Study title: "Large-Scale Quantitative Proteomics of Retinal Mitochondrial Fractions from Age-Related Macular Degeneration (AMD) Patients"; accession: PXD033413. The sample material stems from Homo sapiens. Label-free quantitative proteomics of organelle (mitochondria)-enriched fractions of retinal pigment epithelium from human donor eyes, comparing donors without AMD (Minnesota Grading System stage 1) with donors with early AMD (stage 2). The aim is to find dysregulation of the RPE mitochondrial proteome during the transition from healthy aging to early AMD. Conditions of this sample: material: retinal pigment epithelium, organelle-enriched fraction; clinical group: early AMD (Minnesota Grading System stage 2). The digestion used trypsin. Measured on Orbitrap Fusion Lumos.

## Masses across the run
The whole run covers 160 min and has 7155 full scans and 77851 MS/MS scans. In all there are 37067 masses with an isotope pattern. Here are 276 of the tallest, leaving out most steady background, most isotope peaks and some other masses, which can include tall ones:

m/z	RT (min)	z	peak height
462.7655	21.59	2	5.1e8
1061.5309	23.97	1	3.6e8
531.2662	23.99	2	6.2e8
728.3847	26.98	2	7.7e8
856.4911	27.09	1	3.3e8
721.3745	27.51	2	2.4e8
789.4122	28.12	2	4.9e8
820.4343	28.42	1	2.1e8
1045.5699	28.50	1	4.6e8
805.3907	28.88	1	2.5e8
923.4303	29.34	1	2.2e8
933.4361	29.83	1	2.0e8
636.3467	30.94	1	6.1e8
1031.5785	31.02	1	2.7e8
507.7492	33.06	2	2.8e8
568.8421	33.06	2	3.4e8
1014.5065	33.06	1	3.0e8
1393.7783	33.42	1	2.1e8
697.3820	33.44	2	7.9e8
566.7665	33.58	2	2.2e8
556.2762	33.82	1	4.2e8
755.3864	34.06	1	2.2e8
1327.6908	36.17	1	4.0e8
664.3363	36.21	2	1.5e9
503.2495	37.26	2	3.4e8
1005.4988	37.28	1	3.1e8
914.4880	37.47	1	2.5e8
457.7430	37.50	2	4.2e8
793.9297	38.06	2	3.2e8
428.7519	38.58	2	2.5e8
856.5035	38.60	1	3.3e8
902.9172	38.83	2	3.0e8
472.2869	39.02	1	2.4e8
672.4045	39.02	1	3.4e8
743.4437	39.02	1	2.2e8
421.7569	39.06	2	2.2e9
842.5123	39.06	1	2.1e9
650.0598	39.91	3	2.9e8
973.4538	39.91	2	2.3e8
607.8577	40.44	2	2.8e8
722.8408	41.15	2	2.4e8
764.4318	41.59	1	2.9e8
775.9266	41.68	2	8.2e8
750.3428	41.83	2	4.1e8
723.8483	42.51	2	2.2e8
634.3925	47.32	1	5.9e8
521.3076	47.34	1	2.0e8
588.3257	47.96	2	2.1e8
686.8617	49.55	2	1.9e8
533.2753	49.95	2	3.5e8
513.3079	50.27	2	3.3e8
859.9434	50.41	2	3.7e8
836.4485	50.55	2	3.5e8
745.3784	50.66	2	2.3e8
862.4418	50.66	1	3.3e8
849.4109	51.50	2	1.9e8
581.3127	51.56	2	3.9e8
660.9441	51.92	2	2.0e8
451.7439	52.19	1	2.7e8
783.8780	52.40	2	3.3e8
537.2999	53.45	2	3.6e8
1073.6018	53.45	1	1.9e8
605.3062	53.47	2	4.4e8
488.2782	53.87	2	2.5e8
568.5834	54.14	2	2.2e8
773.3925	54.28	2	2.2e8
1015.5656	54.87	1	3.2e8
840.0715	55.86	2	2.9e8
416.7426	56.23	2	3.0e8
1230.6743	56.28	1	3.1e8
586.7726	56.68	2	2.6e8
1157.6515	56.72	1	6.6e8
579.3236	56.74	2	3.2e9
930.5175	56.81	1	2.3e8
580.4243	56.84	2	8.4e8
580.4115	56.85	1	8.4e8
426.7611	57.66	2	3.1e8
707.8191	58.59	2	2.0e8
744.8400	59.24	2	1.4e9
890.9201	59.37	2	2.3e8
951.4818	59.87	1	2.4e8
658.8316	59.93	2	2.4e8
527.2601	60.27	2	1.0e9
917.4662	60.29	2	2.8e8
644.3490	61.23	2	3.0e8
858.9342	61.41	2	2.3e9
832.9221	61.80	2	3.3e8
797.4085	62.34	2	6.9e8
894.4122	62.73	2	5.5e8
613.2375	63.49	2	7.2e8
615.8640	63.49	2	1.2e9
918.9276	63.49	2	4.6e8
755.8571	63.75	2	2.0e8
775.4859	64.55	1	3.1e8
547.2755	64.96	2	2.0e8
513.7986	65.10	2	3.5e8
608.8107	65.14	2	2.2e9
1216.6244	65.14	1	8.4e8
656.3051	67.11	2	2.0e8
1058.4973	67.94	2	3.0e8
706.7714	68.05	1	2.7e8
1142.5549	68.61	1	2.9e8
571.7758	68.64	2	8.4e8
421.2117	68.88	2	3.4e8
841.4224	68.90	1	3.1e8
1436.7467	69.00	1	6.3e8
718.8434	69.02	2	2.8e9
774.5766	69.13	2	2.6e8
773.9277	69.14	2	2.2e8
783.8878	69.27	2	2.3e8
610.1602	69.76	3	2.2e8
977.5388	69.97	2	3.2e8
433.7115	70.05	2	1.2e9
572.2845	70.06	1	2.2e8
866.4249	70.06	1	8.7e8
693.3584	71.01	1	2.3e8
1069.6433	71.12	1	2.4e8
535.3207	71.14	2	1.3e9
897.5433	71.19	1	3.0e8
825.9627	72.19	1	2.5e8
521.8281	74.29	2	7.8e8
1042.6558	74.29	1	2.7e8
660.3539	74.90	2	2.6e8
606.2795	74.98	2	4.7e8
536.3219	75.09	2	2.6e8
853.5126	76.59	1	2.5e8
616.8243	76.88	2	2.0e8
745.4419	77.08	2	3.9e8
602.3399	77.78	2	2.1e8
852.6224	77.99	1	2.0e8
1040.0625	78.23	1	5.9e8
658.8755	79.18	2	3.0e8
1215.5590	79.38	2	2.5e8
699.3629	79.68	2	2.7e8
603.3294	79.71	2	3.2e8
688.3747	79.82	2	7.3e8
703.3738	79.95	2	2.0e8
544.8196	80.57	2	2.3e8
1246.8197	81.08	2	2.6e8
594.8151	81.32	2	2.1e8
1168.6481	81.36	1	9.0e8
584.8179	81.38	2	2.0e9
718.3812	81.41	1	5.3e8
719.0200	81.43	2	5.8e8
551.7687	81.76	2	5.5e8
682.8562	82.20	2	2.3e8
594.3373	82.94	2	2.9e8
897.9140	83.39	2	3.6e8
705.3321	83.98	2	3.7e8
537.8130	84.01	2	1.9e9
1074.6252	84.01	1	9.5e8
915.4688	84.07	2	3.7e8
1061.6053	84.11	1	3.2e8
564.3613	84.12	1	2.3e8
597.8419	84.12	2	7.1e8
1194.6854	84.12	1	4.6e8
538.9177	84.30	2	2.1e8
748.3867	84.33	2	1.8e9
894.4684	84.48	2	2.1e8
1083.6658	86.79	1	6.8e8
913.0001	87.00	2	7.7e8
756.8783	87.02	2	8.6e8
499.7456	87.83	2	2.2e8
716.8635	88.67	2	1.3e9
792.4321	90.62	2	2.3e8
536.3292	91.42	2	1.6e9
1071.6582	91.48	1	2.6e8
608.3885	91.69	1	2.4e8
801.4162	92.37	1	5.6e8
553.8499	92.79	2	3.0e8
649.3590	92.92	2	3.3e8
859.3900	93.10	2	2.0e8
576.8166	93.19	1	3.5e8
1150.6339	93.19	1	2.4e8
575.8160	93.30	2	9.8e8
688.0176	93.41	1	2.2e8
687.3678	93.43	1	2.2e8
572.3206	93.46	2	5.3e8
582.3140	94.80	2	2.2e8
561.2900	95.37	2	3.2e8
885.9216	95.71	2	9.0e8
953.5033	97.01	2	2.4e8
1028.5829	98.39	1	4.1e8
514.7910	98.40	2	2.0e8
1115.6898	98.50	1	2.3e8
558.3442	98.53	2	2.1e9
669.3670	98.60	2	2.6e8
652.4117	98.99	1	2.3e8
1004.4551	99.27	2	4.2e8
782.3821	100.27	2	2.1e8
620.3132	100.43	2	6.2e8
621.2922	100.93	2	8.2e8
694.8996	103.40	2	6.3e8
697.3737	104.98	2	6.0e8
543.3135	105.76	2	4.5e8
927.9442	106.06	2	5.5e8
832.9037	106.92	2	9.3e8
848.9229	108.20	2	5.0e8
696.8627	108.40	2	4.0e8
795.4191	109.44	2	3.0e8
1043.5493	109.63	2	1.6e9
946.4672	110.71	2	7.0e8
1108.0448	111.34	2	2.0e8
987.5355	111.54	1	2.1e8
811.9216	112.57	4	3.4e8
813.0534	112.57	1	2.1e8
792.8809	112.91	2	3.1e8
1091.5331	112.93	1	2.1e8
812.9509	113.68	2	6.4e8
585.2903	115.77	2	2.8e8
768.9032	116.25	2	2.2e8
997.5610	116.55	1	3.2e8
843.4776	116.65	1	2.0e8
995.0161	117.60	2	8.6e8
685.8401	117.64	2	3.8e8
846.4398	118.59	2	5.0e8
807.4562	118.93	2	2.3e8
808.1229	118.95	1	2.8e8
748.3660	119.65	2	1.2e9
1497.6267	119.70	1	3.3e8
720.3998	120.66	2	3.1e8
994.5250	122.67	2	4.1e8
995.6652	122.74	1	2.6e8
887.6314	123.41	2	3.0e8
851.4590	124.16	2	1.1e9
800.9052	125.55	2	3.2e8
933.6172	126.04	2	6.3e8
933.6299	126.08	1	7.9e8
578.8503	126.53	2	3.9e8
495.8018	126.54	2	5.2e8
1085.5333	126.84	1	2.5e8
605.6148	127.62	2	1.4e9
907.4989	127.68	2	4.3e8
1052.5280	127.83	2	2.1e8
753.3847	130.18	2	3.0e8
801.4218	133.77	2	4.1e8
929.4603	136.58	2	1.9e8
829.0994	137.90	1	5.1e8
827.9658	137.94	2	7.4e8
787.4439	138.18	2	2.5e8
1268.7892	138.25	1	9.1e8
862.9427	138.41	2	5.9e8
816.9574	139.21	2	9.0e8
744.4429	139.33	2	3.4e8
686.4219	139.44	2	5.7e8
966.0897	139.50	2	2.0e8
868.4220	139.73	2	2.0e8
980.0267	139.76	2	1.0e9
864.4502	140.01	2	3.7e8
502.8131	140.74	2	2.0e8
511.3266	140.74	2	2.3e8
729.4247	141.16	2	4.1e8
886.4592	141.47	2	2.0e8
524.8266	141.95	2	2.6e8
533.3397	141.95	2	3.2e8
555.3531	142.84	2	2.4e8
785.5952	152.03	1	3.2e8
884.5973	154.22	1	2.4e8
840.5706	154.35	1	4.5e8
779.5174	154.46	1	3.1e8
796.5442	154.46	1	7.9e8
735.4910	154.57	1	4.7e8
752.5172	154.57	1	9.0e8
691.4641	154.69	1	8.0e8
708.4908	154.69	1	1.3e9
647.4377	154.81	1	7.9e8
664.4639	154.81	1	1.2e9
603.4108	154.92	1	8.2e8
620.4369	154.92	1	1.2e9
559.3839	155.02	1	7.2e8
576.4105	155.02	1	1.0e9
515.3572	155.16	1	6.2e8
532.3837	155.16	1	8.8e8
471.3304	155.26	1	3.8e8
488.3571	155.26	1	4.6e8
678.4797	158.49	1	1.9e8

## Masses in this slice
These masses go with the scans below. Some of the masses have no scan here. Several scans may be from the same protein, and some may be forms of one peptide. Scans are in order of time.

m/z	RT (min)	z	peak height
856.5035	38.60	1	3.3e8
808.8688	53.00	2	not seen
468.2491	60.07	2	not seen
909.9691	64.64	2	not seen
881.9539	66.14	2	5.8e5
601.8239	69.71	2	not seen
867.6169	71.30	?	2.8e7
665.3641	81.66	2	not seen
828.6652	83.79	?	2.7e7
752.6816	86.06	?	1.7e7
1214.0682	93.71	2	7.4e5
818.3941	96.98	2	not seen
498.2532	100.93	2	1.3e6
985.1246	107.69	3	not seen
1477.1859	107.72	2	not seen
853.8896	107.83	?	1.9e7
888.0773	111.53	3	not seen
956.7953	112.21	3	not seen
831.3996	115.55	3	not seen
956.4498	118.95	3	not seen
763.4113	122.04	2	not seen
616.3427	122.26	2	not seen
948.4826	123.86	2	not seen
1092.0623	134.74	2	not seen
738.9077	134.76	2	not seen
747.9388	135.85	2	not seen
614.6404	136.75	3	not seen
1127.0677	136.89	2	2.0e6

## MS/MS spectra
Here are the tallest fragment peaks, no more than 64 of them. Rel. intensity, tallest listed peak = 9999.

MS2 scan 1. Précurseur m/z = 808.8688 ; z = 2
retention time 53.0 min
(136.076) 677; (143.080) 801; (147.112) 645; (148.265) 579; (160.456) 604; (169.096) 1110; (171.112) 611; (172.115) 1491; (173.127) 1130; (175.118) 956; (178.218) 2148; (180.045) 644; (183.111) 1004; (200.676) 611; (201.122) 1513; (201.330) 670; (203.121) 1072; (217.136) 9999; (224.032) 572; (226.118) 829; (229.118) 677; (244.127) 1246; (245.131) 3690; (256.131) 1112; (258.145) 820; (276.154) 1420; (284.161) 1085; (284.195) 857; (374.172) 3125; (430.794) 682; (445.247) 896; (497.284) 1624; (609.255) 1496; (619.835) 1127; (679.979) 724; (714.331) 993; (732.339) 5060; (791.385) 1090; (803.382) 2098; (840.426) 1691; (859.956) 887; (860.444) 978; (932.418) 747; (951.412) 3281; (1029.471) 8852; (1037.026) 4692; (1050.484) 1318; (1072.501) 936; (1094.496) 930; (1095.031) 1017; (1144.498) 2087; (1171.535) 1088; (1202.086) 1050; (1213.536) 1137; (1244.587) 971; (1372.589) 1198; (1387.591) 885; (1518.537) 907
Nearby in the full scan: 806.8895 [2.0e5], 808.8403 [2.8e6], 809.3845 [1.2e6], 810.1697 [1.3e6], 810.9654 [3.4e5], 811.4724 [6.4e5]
Best match: MIEVDPEAPTEEEK
Confidence in the match: 0.99
From: Inositol-trisphosphate 3-kinase B (ITPKB, P27987)
Ion assignments: 147.11 -> y1, 169.10 -> internal AP, 201.12 -> internal EV-CO, 217.14 -> a2, 229.12 -> internal EV, 245.13 -> b2, 258.15 -> y2-H2O, 276.15 -> y2, 374.17 -> b3, 714.33 -> y6-H2O, 732.34 -> y6, 803.38 -> y7, 932.42 -> y8, 1029.47 -> y9, 1144.50 -> y10

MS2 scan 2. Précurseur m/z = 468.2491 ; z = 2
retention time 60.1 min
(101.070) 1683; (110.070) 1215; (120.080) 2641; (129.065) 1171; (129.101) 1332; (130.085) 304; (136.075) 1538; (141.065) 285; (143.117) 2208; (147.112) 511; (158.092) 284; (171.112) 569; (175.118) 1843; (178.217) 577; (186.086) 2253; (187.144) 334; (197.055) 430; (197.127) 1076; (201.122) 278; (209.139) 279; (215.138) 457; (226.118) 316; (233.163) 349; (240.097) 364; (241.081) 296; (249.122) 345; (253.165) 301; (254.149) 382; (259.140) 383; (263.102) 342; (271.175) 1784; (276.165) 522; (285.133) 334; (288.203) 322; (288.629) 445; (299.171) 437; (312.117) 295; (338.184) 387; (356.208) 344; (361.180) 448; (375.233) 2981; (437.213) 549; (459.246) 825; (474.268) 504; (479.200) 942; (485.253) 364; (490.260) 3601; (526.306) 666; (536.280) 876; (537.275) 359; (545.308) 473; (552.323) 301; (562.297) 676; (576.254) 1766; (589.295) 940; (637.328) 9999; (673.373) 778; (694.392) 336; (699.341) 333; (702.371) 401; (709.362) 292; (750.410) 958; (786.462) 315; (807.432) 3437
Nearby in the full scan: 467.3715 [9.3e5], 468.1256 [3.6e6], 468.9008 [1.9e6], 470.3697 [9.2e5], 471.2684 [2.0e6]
Best match: QGYLDALR
Confidence in the match: 0.50
Other contenders: QGLYDALR (prob. 0.45)
The peaks leave doubt about the order of one residue pair.
From: Patatin-like phospholipase domain-containing protein 5 (PNPLA5, Q7Z6Z6), if the peptide is right
Ion assignments (top candidate): 101.07 -> a1, 136.08 -> imm Y, 158.09 -> a2, 175.12 -> y1, 186.09 -> b2, 271.18 -> y2-NH3, 288.20 -> y2, 459.25 -> precursor-H2O++, 474.27 -> y4, 750.41 -> y6, 807.43 -> y7

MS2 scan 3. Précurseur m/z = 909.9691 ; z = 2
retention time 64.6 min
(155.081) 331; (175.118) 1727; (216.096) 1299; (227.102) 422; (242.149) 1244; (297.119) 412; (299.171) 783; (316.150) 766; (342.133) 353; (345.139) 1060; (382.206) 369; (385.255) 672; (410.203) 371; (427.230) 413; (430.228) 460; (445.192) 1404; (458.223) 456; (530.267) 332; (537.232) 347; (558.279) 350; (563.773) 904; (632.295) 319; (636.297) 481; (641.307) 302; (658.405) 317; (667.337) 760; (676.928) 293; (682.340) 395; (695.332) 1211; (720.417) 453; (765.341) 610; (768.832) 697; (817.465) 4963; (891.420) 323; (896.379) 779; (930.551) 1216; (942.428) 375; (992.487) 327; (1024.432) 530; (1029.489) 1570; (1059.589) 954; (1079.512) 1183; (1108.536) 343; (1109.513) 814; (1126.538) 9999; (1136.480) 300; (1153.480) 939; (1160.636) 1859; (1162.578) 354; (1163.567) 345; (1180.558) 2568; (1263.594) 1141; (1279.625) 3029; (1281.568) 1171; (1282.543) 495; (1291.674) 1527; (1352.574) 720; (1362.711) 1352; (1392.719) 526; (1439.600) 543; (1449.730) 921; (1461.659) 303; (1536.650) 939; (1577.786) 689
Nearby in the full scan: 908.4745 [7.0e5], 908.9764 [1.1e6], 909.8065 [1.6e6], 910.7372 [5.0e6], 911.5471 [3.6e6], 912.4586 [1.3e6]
Best match: LQQGIVTSTTQQMIDR
Confidence in the match: 0.99
From: F-actin-uncapping protein LRRC16A (CARMIL1, Q5VZK9)
Ion assignments: 175.12 -> y1, 242.15 -> b2, 299.17 -> internal QGI, 410.20 -> b4-NH3, 427.23 -> b4, 992.49 -> y8, 1079.51 -> y9, 1180.56 -> y10, 1279.63 -> y11, 1392.72 -> y12, 1449.73 -> y13, 1577.79 -> y14
Likely co-fragmented peptide: AASDIAMTELPPTHPIR (2+, m/z 910.47): 345.14 -> b4, 385.26 -> y3, 458.22 -> b5, 720.42 -> y6, 817.47 -> y7, 930.55 -> y8, 1059.59 -> y9, 1160.64 -> y10, 1291.67 -> y11, 1362.71 -> y12

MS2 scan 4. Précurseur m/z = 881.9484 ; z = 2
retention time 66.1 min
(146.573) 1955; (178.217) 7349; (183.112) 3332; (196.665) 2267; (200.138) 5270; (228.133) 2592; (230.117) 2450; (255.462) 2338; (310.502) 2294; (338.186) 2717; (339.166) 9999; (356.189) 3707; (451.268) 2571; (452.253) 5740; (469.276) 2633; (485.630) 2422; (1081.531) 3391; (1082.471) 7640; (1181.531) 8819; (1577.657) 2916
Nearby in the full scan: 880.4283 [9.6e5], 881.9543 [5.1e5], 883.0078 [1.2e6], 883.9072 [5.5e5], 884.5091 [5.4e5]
Best match: QVQLLVSNQDVDNYK
Confidence in the match: 0.90
From: Inositol 1,4,5-trisphosphate-gated calcium channel ITPR2 (ITPR2, Q14571)
Ion assignments: 200.14 -> a2, 228.13 -> b2, 338.19 -> b3-H2O, 339.17 -> b3-NH3, 356.19 -> b3, 451.27 -> b4-H2O, 452.25 -> b4-NH3, 469.28 -> b4, 1082.47 -> y9, 1181.53 -> y10

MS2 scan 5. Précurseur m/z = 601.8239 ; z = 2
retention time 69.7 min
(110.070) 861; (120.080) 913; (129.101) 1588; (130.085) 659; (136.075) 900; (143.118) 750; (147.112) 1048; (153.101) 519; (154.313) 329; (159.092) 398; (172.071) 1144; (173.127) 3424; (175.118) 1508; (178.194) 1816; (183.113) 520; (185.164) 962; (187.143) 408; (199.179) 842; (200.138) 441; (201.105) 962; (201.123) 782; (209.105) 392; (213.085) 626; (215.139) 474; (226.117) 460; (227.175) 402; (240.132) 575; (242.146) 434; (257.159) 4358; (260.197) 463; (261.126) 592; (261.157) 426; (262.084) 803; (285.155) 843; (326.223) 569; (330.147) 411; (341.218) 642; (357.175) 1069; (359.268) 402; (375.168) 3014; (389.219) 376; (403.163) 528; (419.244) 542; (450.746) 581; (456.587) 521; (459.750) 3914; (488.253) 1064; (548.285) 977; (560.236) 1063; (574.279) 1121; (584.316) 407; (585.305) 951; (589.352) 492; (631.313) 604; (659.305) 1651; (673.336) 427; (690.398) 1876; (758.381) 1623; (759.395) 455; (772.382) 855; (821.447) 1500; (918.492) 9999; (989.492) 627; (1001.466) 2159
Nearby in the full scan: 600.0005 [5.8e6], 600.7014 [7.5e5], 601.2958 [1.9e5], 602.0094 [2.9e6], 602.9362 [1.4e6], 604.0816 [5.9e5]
Best match: GGGLPMTTEVLK
Confidence in the match: 0.99
From: Pleckstrin homology domain-containing family A member 2 (PLEKHA2, Q9HB19)
Ion assignments: 129.10 -> y1-H2O, 130.09 -> y1-NH3, 147.11 -> y1, 172.07 -> b3, 257.16 -> a4, 260.20 -> y2, 285.16 -> b4, 330.15 -> internal PMT, 359.27 -> y3, 450.75 -> y8-H2O++, 459.75 -> y8++, 560.24 -> internal PMTTE, 589.35 -> y5, 659.31 -> internal PMTTEV, 690.40 -> y6, 821.45 -> y7, 918.49 -> y8

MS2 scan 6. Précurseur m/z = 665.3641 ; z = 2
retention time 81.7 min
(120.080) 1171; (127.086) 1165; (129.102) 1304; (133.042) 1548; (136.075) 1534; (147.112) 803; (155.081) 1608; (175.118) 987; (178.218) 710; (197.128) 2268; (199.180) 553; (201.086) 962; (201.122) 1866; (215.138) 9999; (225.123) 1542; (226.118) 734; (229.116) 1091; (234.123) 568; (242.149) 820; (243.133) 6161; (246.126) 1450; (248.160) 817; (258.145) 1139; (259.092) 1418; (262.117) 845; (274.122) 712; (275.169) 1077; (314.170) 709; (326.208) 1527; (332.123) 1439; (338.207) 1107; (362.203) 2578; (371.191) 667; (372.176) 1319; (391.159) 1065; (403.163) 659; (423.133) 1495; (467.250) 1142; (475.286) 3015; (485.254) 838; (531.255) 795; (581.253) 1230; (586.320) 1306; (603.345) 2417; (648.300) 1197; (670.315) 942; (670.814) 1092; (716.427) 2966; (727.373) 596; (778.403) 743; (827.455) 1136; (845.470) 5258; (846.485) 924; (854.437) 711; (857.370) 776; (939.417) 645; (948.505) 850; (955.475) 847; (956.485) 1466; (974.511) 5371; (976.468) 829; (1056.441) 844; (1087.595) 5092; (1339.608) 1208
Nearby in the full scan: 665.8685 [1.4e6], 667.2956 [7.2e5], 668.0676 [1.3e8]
Best match: EILEELQLNTK
Confidence in the match: 0.99
From: Recoverin (RCVRN, P35243)
Ion assignments: 129.10 -> y1-H2O, 147.11 -> y1, 215.14 -> a2, 225.12 -> b2-H2O, 242.15 -> internal LQ, 243.13 -> b2, 248.16 -> y2, 259.09 -> internal EE, 338.21 -> b3-H2O, 362.20 -> y3, 371.19 -> internal ELQ, 372.18 -> internal LEE, 467.25 -> b4-H2O, 475.29 -> y4, 485.25 -> b4, 586.32 -> y5-NH3, 603.35 -> y5, 716.43 -> y6, 827.46 -> y7-H2O, 845.47 -> y7, 974.51 -> y8, 1087.60 -> y9

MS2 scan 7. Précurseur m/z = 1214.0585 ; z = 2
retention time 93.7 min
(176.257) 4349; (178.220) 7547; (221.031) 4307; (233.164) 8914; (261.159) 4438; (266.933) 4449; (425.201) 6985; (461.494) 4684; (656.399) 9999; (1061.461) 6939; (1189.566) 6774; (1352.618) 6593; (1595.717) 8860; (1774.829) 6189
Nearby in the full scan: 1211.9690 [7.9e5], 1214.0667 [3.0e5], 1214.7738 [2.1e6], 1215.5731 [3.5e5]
Best match: FLSQDQINEYKEC(+57.02)FSLYDK
Confidence in the match: 0.90
From: Calmodulin-like protein 4 (CALML4, Q96GE6)
Ion assignments: 233.16 -> a2, 261.16 -> b2, 425.20 -> y3, 1061.46 -> y8, 1189.57 -> y9, 1352.62 -> y10, 1595.72 -> y12

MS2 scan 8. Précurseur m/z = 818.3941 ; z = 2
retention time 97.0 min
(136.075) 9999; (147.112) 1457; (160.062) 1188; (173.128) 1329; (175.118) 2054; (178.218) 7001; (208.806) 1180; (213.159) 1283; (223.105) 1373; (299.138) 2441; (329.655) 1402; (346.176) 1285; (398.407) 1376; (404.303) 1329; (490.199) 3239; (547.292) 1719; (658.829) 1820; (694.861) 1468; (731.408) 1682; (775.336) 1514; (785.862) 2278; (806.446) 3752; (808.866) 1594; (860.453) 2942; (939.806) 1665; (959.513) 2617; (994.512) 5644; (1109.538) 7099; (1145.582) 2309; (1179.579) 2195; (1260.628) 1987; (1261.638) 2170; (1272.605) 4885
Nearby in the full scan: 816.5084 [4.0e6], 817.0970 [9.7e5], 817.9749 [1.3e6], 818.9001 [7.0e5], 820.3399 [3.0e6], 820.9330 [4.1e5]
Best match: DMKDWVEALNQASK as its M+1 isotope
Confidence in the match: 0.99
From: Pleckstrin homology domain-containing family A member 2 (PLEKHA2, Q9HB19)
Ion assignments: 147.11 -> y1, 490.20 -> b4, 547.29 -> y5, 694.86 -> y12++, 731.41 -> y7, 775.34 -> b6, 860.45 -> y8, 959.51 -> y9, 1145.58 -> y10, 1260.63 -> y11, 1261.64 -> y11 isotope

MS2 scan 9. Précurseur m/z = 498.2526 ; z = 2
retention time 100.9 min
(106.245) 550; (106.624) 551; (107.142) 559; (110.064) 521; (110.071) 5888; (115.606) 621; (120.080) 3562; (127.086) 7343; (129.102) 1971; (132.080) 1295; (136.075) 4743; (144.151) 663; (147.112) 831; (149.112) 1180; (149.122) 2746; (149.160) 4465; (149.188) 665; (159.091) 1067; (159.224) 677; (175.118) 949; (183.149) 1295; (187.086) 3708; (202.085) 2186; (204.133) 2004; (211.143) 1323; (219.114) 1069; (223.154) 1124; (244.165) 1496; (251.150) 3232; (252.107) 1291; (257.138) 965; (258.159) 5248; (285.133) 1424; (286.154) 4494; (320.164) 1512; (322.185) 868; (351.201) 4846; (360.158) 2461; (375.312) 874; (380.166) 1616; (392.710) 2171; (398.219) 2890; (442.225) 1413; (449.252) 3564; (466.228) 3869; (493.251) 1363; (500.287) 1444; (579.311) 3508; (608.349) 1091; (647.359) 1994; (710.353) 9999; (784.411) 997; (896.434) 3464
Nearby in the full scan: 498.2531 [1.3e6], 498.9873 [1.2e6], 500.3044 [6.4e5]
Best match: VWMIDFGK
Confidence in the match: 0.99
From: Inositol-trisphosphate 3-kinase B (ITPKB, P27987) (or a close relative)
Ion assignments: 120.08 -> imm F, 129.10 -> y1-H2O, 147.11 -> y1, 159.09 -> imm W, 204.13 -> y2, 258.16 -> a2, 286.15 -> b2, 351.20 -> y3, 360.16 -> internal MID, 466.23 -> y4, 579.31 -> y5, 710.35 -> y6, 896.43 -> y7

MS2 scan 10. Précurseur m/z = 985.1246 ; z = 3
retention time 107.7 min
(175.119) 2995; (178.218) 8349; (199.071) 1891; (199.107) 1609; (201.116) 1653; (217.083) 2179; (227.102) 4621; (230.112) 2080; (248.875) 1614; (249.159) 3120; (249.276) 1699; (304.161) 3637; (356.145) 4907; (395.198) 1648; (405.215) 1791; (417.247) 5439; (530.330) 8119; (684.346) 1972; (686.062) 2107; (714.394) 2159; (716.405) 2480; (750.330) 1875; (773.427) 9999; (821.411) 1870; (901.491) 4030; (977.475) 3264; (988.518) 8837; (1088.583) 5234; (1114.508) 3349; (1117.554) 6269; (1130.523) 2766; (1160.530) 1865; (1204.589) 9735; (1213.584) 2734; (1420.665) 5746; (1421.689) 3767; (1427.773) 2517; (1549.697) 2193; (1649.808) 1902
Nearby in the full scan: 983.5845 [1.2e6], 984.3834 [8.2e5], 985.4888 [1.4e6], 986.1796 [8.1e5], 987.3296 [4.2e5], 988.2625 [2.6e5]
Best match: YLQTSLDGVSNPEESESESQGWLLER
Confidence in the match: 0.99
From: Peripherin-2 (PRPH2, P23942)
Ion assignments: 175.12 -> y1, 199.07 -> internal ES-H2O, 199.11 -> internal PE-CO, 217.08 -> internal ES, 227.10 -> internal PE, 230.11 -> internal QT, 249.16 -> a2, 304.16 -> y2, 356.15 -> internal PEE, 405.22 -> b3, 417.25 -> y3, 530.33 -> y4, 716.41 -> y5, 773.43 -> y6, 821.41 -> b7, 901.49 -> y7, 977.48 -> b9, 988.52 -> y8, 1117.55 -> y9, 1204.59 -> y10, 1420.67 -> y12, 1549.70 -> y13

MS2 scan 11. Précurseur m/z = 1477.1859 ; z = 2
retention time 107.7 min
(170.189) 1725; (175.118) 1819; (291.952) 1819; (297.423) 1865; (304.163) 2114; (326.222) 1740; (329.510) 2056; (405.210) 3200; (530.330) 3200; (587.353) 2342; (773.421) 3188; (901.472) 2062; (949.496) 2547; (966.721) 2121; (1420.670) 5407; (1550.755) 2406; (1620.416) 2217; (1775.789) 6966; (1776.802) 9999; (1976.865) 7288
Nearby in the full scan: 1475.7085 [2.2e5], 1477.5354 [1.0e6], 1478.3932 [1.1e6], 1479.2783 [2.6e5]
The same neutral mass as scan 10, in a different charge state and at about the same time. Shared peaks include scan 10's b3, y1, y2, y4, y6, y7 and y12.
Best match: YLQTSLDGVSNPEESESESQGWLLER
Confidence in the match: 0.90
From: Peripherin-2 (PRPH2, P23942)
Ion assignments: 175.12 -> y1, 304.16 -> y2, 405.21 -> b3, 530.33 -> y4, 773.42 -> y6, 901.47 -> y7, 1420.67 -> y12, 1775.79 -> y15, 1776.80 -> y15 isotope, 1976.87 -> y17

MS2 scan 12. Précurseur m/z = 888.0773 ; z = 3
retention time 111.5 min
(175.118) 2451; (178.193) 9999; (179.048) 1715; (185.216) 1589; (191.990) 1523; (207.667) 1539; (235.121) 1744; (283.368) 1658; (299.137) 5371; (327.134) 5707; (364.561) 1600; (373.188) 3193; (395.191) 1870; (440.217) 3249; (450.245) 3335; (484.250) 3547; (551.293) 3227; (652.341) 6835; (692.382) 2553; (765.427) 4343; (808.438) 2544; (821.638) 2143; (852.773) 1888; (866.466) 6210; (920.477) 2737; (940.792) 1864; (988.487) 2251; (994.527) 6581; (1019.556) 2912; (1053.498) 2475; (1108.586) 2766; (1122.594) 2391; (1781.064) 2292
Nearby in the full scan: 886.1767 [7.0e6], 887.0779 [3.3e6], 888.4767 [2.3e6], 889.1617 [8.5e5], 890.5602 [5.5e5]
Best match: YYLYC(+57.02)SQSGSSPFQQTLTTFQR
Confidence in the match: 0.90
From: Protein tweety homolog 2 (TTYH2, Q9BSA4)
Ion assignments: 175.12 -> y1, 299.14 -> a2, 327.13 -> b2, 373.19 -> internal PFQ, 440.22 -> b3, 450.25 -> y3, 551.29 -> y4, 652.34 -> y5, 765.43 -> y6, 866.47 -> y7, 994.53 -> y8, 1122.59 -> y9

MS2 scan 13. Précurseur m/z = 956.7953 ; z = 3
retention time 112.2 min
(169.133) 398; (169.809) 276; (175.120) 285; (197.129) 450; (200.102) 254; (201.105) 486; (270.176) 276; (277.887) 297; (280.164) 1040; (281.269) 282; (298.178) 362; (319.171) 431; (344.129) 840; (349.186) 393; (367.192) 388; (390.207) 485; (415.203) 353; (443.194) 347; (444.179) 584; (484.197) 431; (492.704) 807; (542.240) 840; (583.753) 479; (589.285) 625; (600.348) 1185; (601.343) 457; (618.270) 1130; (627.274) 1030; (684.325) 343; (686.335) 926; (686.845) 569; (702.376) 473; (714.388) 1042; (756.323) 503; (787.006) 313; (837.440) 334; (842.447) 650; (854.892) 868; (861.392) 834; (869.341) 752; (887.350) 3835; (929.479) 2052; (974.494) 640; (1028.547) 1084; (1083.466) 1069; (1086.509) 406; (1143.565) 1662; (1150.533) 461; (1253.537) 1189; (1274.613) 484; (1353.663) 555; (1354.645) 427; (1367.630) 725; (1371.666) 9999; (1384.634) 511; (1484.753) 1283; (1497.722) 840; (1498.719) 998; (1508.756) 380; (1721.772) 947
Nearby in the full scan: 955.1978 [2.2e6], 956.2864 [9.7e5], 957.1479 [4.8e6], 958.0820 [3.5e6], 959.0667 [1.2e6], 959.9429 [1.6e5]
Best match: C(+57.02)QTHQTMPVTSILPMDVSQNPLASGR
Confidence in the match: 0.99
From: Visual pigment-like receptor peropsin (RRH, O14718)
Ion assignments: 169.13 -> internal PV-CO, 175.12 -> y1, 197.13 -> internal PV, 280.16 -> internal PVT-H2O, 298.18 -> internal PVT, 319.17 -> y3, 344.13 -> internal PMD, 349.19 -> y7-NH3++, 390.21 -> y4, 443.19 -> internal PMDV, 444.18 -> b7++, 484.20 -> b8-NH3++, 492.70 -> b8++, 542.24 -> b9++, 583.75 -> b10-H2O++, 600.35 -> y6, 627.27 -> b11-H2O++, 686.34 -> y13++, 714.39 -> y7, 842.45 -> y8, 854.89 -> b15-NH3++, 869.34 -> b7-H2O, 887.35 -> b7, 929.48 -> y9, 1028.55 -> y10, 1083.47 -> b9, 1143.57 -> y11, 1253.54 -> b11-H2O, 1274.61 -> y12, 1353.66 -> y13-H2O, 1354.65 -> y13-NH3, 1371.67 -> y13, 1384.63 -> b12, 1484.75 -> y14, 1497.72 -> b13, 1498.72 -> b13 isotope

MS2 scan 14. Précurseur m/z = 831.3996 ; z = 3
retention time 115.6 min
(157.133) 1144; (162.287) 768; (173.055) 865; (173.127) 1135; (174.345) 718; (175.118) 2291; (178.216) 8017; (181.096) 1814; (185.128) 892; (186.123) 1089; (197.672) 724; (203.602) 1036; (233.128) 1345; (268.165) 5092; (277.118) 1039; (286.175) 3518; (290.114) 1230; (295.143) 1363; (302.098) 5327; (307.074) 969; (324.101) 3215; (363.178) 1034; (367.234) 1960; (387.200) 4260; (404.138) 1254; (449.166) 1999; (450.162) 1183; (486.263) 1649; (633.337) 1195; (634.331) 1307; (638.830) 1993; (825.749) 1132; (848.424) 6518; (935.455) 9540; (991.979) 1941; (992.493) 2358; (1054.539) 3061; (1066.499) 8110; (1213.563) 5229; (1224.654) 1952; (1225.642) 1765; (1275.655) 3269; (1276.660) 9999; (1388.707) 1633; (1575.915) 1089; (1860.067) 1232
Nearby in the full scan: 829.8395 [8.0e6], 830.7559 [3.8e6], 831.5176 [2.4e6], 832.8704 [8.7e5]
Best match: no confident match

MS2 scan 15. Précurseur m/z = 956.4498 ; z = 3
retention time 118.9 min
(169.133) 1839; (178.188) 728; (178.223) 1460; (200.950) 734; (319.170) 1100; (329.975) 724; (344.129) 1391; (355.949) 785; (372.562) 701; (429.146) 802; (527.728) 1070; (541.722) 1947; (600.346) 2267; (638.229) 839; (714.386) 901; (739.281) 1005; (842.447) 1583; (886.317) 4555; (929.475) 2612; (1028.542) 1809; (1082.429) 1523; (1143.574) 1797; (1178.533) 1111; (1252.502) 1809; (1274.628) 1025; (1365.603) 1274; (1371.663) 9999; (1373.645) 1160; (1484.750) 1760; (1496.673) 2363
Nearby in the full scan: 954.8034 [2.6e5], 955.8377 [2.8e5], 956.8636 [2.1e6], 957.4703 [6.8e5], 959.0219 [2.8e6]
Best match: C(+57.02)Q(-17.03)THQTM(+15.99)PVTSILPMDVSQNPLASGR
Confidence in the match: 0.35
Other contenders: C(+57.02)QTHQ(-17.03)TM(+15.99)PVTSILPMDVSQNPLASGR (prob. 0.35)
Localization is not certain.
From: Visual pigment-like receptor peropsin (RRH, O14718), if the peptide is right
Ion assignments (top candidate): 319.17 -> y3, 344.13 -> internal PMD, 541.72 -> b9++, 600.35 -> y6, 638.23 -> b5, 714.39 -> y7, 739.28 -> b6, 842.45 -> y8, 886.32 -> b7, 929.48 -> y9, 1028.54 -> y10, 1082.43 -> b9, 1143.57 -> y11, 1252.50 -> b11-H2O, 1274.63 -> y12, 1365.60 -> b12-H2O, 1371.66 -> y13, 1484.75 -> y14, 1496.67 -> b13

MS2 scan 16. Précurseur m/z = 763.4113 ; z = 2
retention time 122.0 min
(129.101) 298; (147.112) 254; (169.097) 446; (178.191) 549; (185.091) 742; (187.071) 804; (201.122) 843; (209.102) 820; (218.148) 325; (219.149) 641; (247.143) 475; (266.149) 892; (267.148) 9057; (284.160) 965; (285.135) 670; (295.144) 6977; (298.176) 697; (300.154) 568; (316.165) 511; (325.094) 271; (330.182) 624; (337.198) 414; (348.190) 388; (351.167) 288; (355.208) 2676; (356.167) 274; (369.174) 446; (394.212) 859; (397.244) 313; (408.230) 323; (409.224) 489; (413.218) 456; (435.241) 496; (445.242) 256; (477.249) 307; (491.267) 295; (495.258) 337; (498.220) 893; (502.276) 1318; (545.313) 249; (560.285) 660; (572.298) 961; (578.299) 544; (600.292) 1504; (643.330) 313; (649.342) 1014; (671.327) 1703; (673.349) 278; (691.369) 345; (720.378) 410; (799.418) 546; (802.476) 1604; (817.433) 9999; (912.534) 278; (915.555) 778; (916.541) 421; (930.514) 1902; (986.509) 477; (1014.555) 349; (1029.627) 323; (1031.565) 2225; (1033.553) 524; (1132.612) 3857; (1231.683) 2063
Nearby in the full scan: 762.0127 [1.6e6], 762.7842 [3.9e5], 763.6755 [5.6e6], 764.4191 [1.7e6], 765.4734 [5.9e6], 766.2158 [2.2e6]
Best match: FFVTTLPAFFHAK
Confidence in the match: 0.99
From: Thioredoxin-related transmembrane protein 4 (TMX4, Q9H1E5)
Ion assignments: 129.10 -> y1-H2O, 147.11 -> y1, 169.10 -> internal PA, 201.12 -> y2-NH3, 209.10 -> internal HA, 218.15 -> y2, 219.15 -> internal FV-CO, 247.14 -> internal FV, 267.15 -> a2, 285.14 -> internal FH, 295.14 -> b2, 316.17 -> internal PAF, 330.18 -> internal FVT-H2O, 337.20 -> y3-H2O, 348.19 -> internal FVT, 355.21 -> y3, 394.21 -> b3, 409.22 -> y7++, 477.25 -> b4-H2O, 495.26 -> b4, 502.28 -> y4, 578.30 -> b5-H2O, 600.29 -> internal PAFFH, 649.34 -> y5, 671.33 -> internal PAFFHA, 720.38 -> y6, 817.43 -> y7, 930.51 -> y8, 1031.57 -> y9, 1132.61 -> y10, 1231.68 -> y11

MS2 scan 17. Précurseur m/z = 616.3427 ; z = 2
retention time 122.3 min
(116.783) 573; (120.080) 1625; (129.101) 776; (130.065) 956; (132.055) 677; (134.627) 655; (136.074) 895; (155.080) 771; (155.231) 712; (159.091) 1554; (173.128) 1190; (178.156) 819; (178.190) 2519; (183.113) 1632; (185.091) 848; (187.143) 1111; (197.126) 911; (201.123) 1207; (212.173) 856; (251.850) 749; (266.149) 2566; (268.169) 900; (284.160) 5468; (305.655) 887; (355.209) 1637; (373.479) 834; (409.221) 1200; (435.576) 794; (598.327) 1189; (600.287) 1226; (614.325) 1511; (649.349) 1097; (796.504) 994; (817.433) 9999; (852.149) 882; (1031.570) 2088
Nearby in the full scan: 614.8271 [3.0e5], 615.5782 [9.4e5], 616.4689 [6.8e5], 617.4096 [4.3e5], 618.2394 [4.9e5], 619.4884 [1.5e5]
Relative to scan 16, the neutral mass is about 294.14 Da lighter. Recurring here: scan 16's y3, y5, y7, y7++ and y9. Shifted by that mass: that scan's b4 to 201.12 (b2 here).
Best match: VTTLPAFFHAK
Confidence in the match: 0.75
From: Thioredoxin-related transmembrane protein 4 (TMX4, Q9H1E5), if the peptide is right
Ion assignments: 120.08 -> imm F, 129.10 -> y1-H2O, 173.13 -> a2, 183.11 -> b2-H2O, 201.12 -> b2, 284.16 -> b3-H2O, 355.21 -> y3, 409.22 -> y7++, 649.35 -> y5, 817.43 -> y7, 1031.57 -> y9

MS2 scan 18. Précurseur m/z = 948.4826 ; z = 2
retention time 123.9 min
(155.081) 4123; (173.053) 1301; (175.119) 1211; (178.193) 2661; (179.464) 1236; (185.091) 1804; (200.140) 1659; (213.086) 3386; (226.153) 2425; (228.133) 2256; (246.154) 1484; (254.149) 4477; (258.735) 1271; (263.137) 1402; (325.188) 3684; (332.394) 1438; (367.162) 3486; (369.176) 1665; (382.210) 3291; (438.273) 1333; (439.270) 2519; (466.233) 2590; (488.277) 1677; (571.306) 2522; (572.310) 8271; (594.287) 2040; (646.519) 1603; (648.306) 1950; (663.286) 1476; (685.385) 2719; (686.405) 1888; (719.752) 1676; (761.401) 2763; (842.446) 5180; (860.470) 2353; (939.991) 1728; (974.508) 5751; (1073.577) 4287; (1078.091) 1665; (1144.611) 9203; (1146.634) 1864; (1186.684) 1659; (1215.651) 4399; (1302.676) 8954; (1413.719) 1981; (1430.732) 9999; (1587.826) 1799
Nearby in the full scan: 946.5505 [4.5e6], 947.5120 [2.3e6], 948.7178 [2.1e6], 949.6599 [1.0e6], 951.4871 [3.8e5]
Best match: PDPGVQSAAVNVIC(+57.02)ELAR
Confidence in the match: 0.99
From: AP-3 complex subunit delta-1 (AP3D1, O14617)
Ion assignments: 155.08 -> internal PG, 175.12 -> y1, 185.09 -> a2, 200.14 -> internal VQ-CO, 213.09 -> b2, 228.13 -> internal VQ, 246.15 -> y2, 254.15 -> internal PGV, 367.16 -> b4, 369.18 -> internal DPGV, 382.21 -> internal PGVQ, 466.23 -> b5, 488.28 -> y4, 594.29 -> b6, 648.31 -> y5, 761.40 -> y6, 842.45 -> y16++, 860.47 -> y7, 974.51 -> y8, 1073.58 -> y9, 1144.61 -> y10, 1215.65 -> y11, 1302.68 -> y12, 1413.72 -> y13-NH3, 1430.73 -> y13

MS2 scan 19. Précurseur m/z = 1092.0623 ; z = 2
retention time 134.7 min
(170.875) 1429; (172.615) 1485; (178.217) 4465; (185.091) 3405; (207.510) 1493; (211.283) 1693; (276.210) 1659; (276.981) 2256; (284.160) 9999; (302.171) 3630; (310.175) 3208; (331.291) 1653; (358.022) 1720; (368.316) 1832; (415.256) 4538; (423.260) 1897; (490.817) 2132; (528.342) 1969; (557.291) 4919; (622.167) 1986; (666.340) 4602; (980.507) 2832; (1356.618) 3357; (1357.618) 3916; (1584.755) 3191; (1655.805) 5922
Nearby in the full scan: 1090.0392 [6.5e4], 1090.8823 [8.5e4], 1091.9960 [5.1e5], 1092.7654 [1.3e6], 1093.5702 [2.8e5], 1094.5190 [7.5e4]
Best match: TTVLLADINDFNTVNEIYK
Confidence in the match: 0.99
From: 2-iminobutanoate/2-iminopropanoate deaminase (RIDA, P52758)
Ion assignments: 185.09 -> b2-H2O, 284.16 -> b3-H2O, 302.17 -> b3, 310.18 -> y2, 415.26 -> b4, 423.26 -> y3, 528.34 -> b5, 666.34 -> y5, 980.51 -> y8, 1584.76 -> y13, 1655.81 -> y14

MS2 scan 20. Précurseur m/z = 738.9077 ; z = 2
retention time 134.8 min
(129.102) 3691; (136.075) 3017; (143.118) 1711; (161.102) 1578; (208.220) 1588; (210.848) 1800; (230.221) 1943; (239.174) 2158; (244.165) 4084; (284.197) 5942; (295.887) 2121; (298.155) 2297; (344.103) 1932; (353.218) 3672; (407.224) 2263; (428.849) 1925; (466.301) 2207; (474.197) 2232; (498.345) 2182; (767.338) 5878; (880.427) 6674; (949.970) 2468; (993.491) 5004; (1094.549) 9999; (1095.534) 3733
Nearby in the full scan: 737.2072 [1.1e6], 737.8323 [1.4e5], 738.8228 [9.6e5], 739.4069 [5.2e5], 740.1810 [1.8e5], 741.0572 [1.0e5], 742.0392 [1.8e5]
Best match: IGIVTILMNDYPK
Confidence in the match: 0.99
From: Signal peptidase complex catalytic subunit SEC11A (SEC11A, P67812)
Ion assignments: 129.10 -> y1-H2O, 136.08 -> imm Y, 143.12 -> a2, 244.17 -> y2, 284.20 -> b3, 407.22 -> y3, 466.30 -> b5-H2O, 767.34 -> y6, 880.43 -> y7, 993.49 -> y8, 1094.55 -> y9

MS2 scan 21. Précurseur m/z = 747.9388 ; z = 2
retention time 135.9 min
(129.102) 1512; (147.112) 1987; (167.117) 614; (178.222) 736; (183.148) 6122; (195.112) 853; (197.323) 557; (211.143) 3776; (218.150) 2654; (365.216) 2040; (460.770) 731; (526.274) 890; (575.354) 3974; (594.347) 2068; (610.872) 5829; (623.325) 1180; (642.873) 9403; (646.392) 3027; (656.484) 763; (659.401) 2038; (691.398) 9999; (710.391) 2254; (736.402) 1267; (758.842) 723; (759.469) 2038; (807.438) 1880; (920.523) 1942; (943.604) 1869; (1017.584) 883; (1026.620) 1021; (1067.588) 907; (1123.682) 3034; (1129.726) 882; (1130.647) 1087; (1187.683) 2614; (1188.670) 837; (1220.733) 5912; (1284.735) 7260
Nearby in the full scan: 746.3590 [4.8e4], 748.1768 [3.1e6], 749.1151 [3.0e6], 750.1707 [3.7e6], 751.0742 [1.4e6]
Best match: IPPPM(+15.99)AIIAPLFAK
Confidence in the match: 0.99
From: Visual pigment-like receptor peropsin (RRH, O14718)
Ion assignments: 129.10 -> y1-H2O, 147.11 -> y1, 167.12 -> internal PP-CO, 183.15 -> a2, 195.11 -> internal PP, 211.14 -> b2, 218.15 -> y2, 365.22 -> y3, 575.35 -> y5, 594.35 -> y11++, 610.87 -> y12-CH4SO++, 623.33 -> b6, 642.87 -> y12++, 646.39 -> y6, 659.40 -> y13-CH4SO++, 691.40 -> y13++, 736.40 -> b7, 759.47 -> y7, 920.52 -> b9, 943.60 -> y9, 1017.58 -> b10, 1123.68 -> y11-CH4SO, 1130.65 -> b11, 1187.68 -> y11, 1220.73 -> y12-CH4SO, 1284.74 -> y12

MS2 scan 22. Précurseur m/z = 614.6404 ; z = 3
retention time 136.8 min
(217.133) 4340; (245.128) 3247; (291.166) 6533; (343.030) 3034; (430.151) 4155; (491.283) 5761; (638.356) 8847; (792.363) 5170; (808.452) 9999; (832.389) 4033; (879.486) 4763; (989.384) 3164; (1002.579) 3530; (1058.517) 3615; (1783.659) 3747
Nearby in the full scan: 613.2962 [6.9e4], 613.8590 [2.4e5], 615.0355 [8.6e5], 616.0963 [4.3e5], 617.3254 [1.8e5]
Best match: SPASLTMSGMAGLFSISGK
Confidence in the match: 0.90
From: Thioredoxin-related transmembrane protein 4 (TMX4, Q9H1E5)
Ion assignments: 291.17 -> y3, 491.28 -> y5, 638.36 -> y6, 808.45 -> y8, 832.39 -> b9, 879.49 -> y9

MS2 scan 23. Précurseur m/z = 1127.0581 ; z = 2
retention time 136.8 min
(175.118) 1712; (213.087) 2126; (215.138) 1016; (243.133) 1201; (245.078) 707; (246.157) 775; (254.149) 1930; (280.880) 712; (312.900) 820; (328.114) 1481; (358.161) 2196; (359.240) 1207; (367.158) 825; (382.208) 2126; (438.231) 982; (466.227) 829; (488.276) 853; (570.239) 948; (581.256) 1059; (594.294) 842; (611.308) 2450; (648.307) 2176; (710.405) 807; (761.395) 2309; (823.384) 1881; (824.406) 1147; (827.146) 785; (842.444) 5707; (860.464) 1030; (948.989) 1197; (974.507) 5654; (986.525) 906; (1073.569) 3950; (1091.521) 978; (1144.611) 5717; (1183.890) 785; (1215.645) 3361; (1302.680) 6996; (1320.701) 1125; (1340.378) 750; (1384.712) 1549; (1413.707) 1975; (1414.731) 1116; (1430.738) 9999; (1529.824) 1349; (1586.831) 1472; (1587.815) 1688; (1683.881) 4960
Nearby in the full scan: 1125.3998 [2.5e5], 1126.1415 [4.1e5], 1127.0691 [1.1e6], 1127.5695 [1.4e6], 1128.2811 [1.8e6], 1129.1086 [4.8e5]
Compared with scan 18, this peptide measures about 357.15 Da heavier. Recurring here: scan 18's y7, y8, y9, y10, y11, y12, y13 and y16++. Shifted by that mass: scan 18's b2 to 570.24 (b5 here), b5 to 823.38 (b8 here).
Best match: LEDPDPGVQSAAVNVIC(+57.02)ELAR
Confidence in the match: 0.99
From: AP-3 complex subunit delta-1 (AP3D1, O14617)
Ion assignments: 175.12 -> y1, 213.09 -> internal DP, 215.14 -> a2, 243.13 -> b2, 245.08 -> internal ED, 246.16 -> y2, 254.15 -> internal PGV, 328.11 -> internal DPD, 358.16 -> b3, 359.24 -> y3, 367.16 -> internal PDPG, 382.21 -> internal PGVQ, 466.23 -> internal PDPGV, 488.28 -> y4, 570.24 -> b5, 648.31 -> y5, 761.40 -> y6, 823.38 -> b8, 842.44 -> y16++, 860.46 -> y7, 974.51 -> y8, 1073.57 -> y9, 1144.61 -> y10, 1215.65 -> y11, 1302.68 -> y12, 1413.71 -> y13-NH3, 1430.74 -> y13, 1529.82 -> y14, 1586.83 -> y15, 1587.82 -> b16-H2O, 1683.88 -> y16

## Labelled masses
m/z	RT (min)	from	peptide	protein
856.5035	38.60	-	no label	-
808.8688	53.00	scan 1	MIEVDPEAPTEEEK	ITPKB
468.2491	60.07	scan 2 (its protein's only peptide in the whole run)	QGYLDALR (uncertain)	PNPLA5, if the peptide is right (rests on one peptide)
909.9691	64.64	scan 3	LQQGIVTSTTQQMIDR	CARMIL1
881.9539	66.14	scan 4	QVQLLVSNQDVDNYK	ITPR2
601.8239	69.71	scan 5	GGGLPMTTEVLK	PLEKHA2
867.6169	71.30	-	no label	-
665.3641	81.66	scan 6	EILEELQLNTK	RCVRN
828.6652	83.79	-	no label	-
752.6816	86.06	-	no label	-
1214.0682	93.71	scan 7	FLSQDQINEYKEC(+57.02)FSLYDK	CALML4
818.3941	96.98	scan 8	DMKDWVEALNQASK as its M+1 isotope	PLEKHA2
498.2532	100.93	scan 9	VWMIDFGK	ITPKB (or a close relative)
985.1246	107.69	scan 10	YLQTSLDGVSNPEESESESQGWLLER	PRPH2
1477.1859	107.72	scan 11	YLQTSLDGVSNPEESESESQGWLLER	PRPH2
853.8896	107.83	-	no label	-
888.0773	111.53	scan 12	YYLYC(+57.02)SQSGSSPFQQTLTTFQR	TTYH2
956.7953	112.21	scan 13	C(+57.02)QTHQTMPVTSILPMDVSQNPLASGR	RRH
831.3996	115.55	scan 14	no label	-
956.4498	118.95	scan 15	C(+57.02)Q(-17.03)THQTM(+15.99)PVTSILPMDVSQNPLASGR (only a guess)	RRH, if the peptide is right
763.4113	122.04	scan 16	FFVTTLPAFFHAK	TMX4
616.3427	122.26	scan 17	VTTLPAFFHAK (uncertain)	TMX4, if the peptide is right
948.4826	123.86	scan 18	PDPGVQSAAVNVIC(+57.02)ELAR	AP3D1
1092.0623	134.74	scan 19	TTVLLADINDFNTVNEIYK	RIDA
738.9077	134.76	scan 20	IGIVTILMNDYPK	SEC11A
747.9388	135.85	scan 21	IPPPM(+15.99)AIIAPLFAK	RRH
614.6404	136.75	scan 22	SPASLTMSGMAGLFSISGK	TMX4
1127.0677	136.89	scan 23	LEDPDPGVQSAAVNVIC(+57.02)ELAR	AP3D1

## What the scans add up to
- Scans 1 and 9: 2 peptides of Inositol-trisphosphate 3-kinase B (ITPKB, P27987). These scans cover residues 773-786 and 893-900 of its 946 residues. 1 of the peptides could also come from a close relative.
- Scans 5 and 8: 2 peptides of Pleckstrin homology domain-containing family A member 2 (PLEKHA2, Q9HB19). These scans cover residues 100-113 and 119-130 of its 425 residues.
- Scans 13 and 21: 2 peptides of Visual pigment-like receptor peropsin (RRH, O14718). These scans cover residues 271-284 and 311-336 of its 337 residues. Scan 15 may belong here too.
- Scans 16 and 22: 2 peptides of Thioredoxin-related transmembrane protein 4 (TMX4, Q9H1E5). These scans cover residues 103-115 and 151-169 of its 349 residues. Scan 17 may belong here too.
- Scans 18 and 23: 2 peptides of AP-3 complex subunit delta-1 (AP3D1, O14617). These scans cover residues 192-212 of its 1153 residues.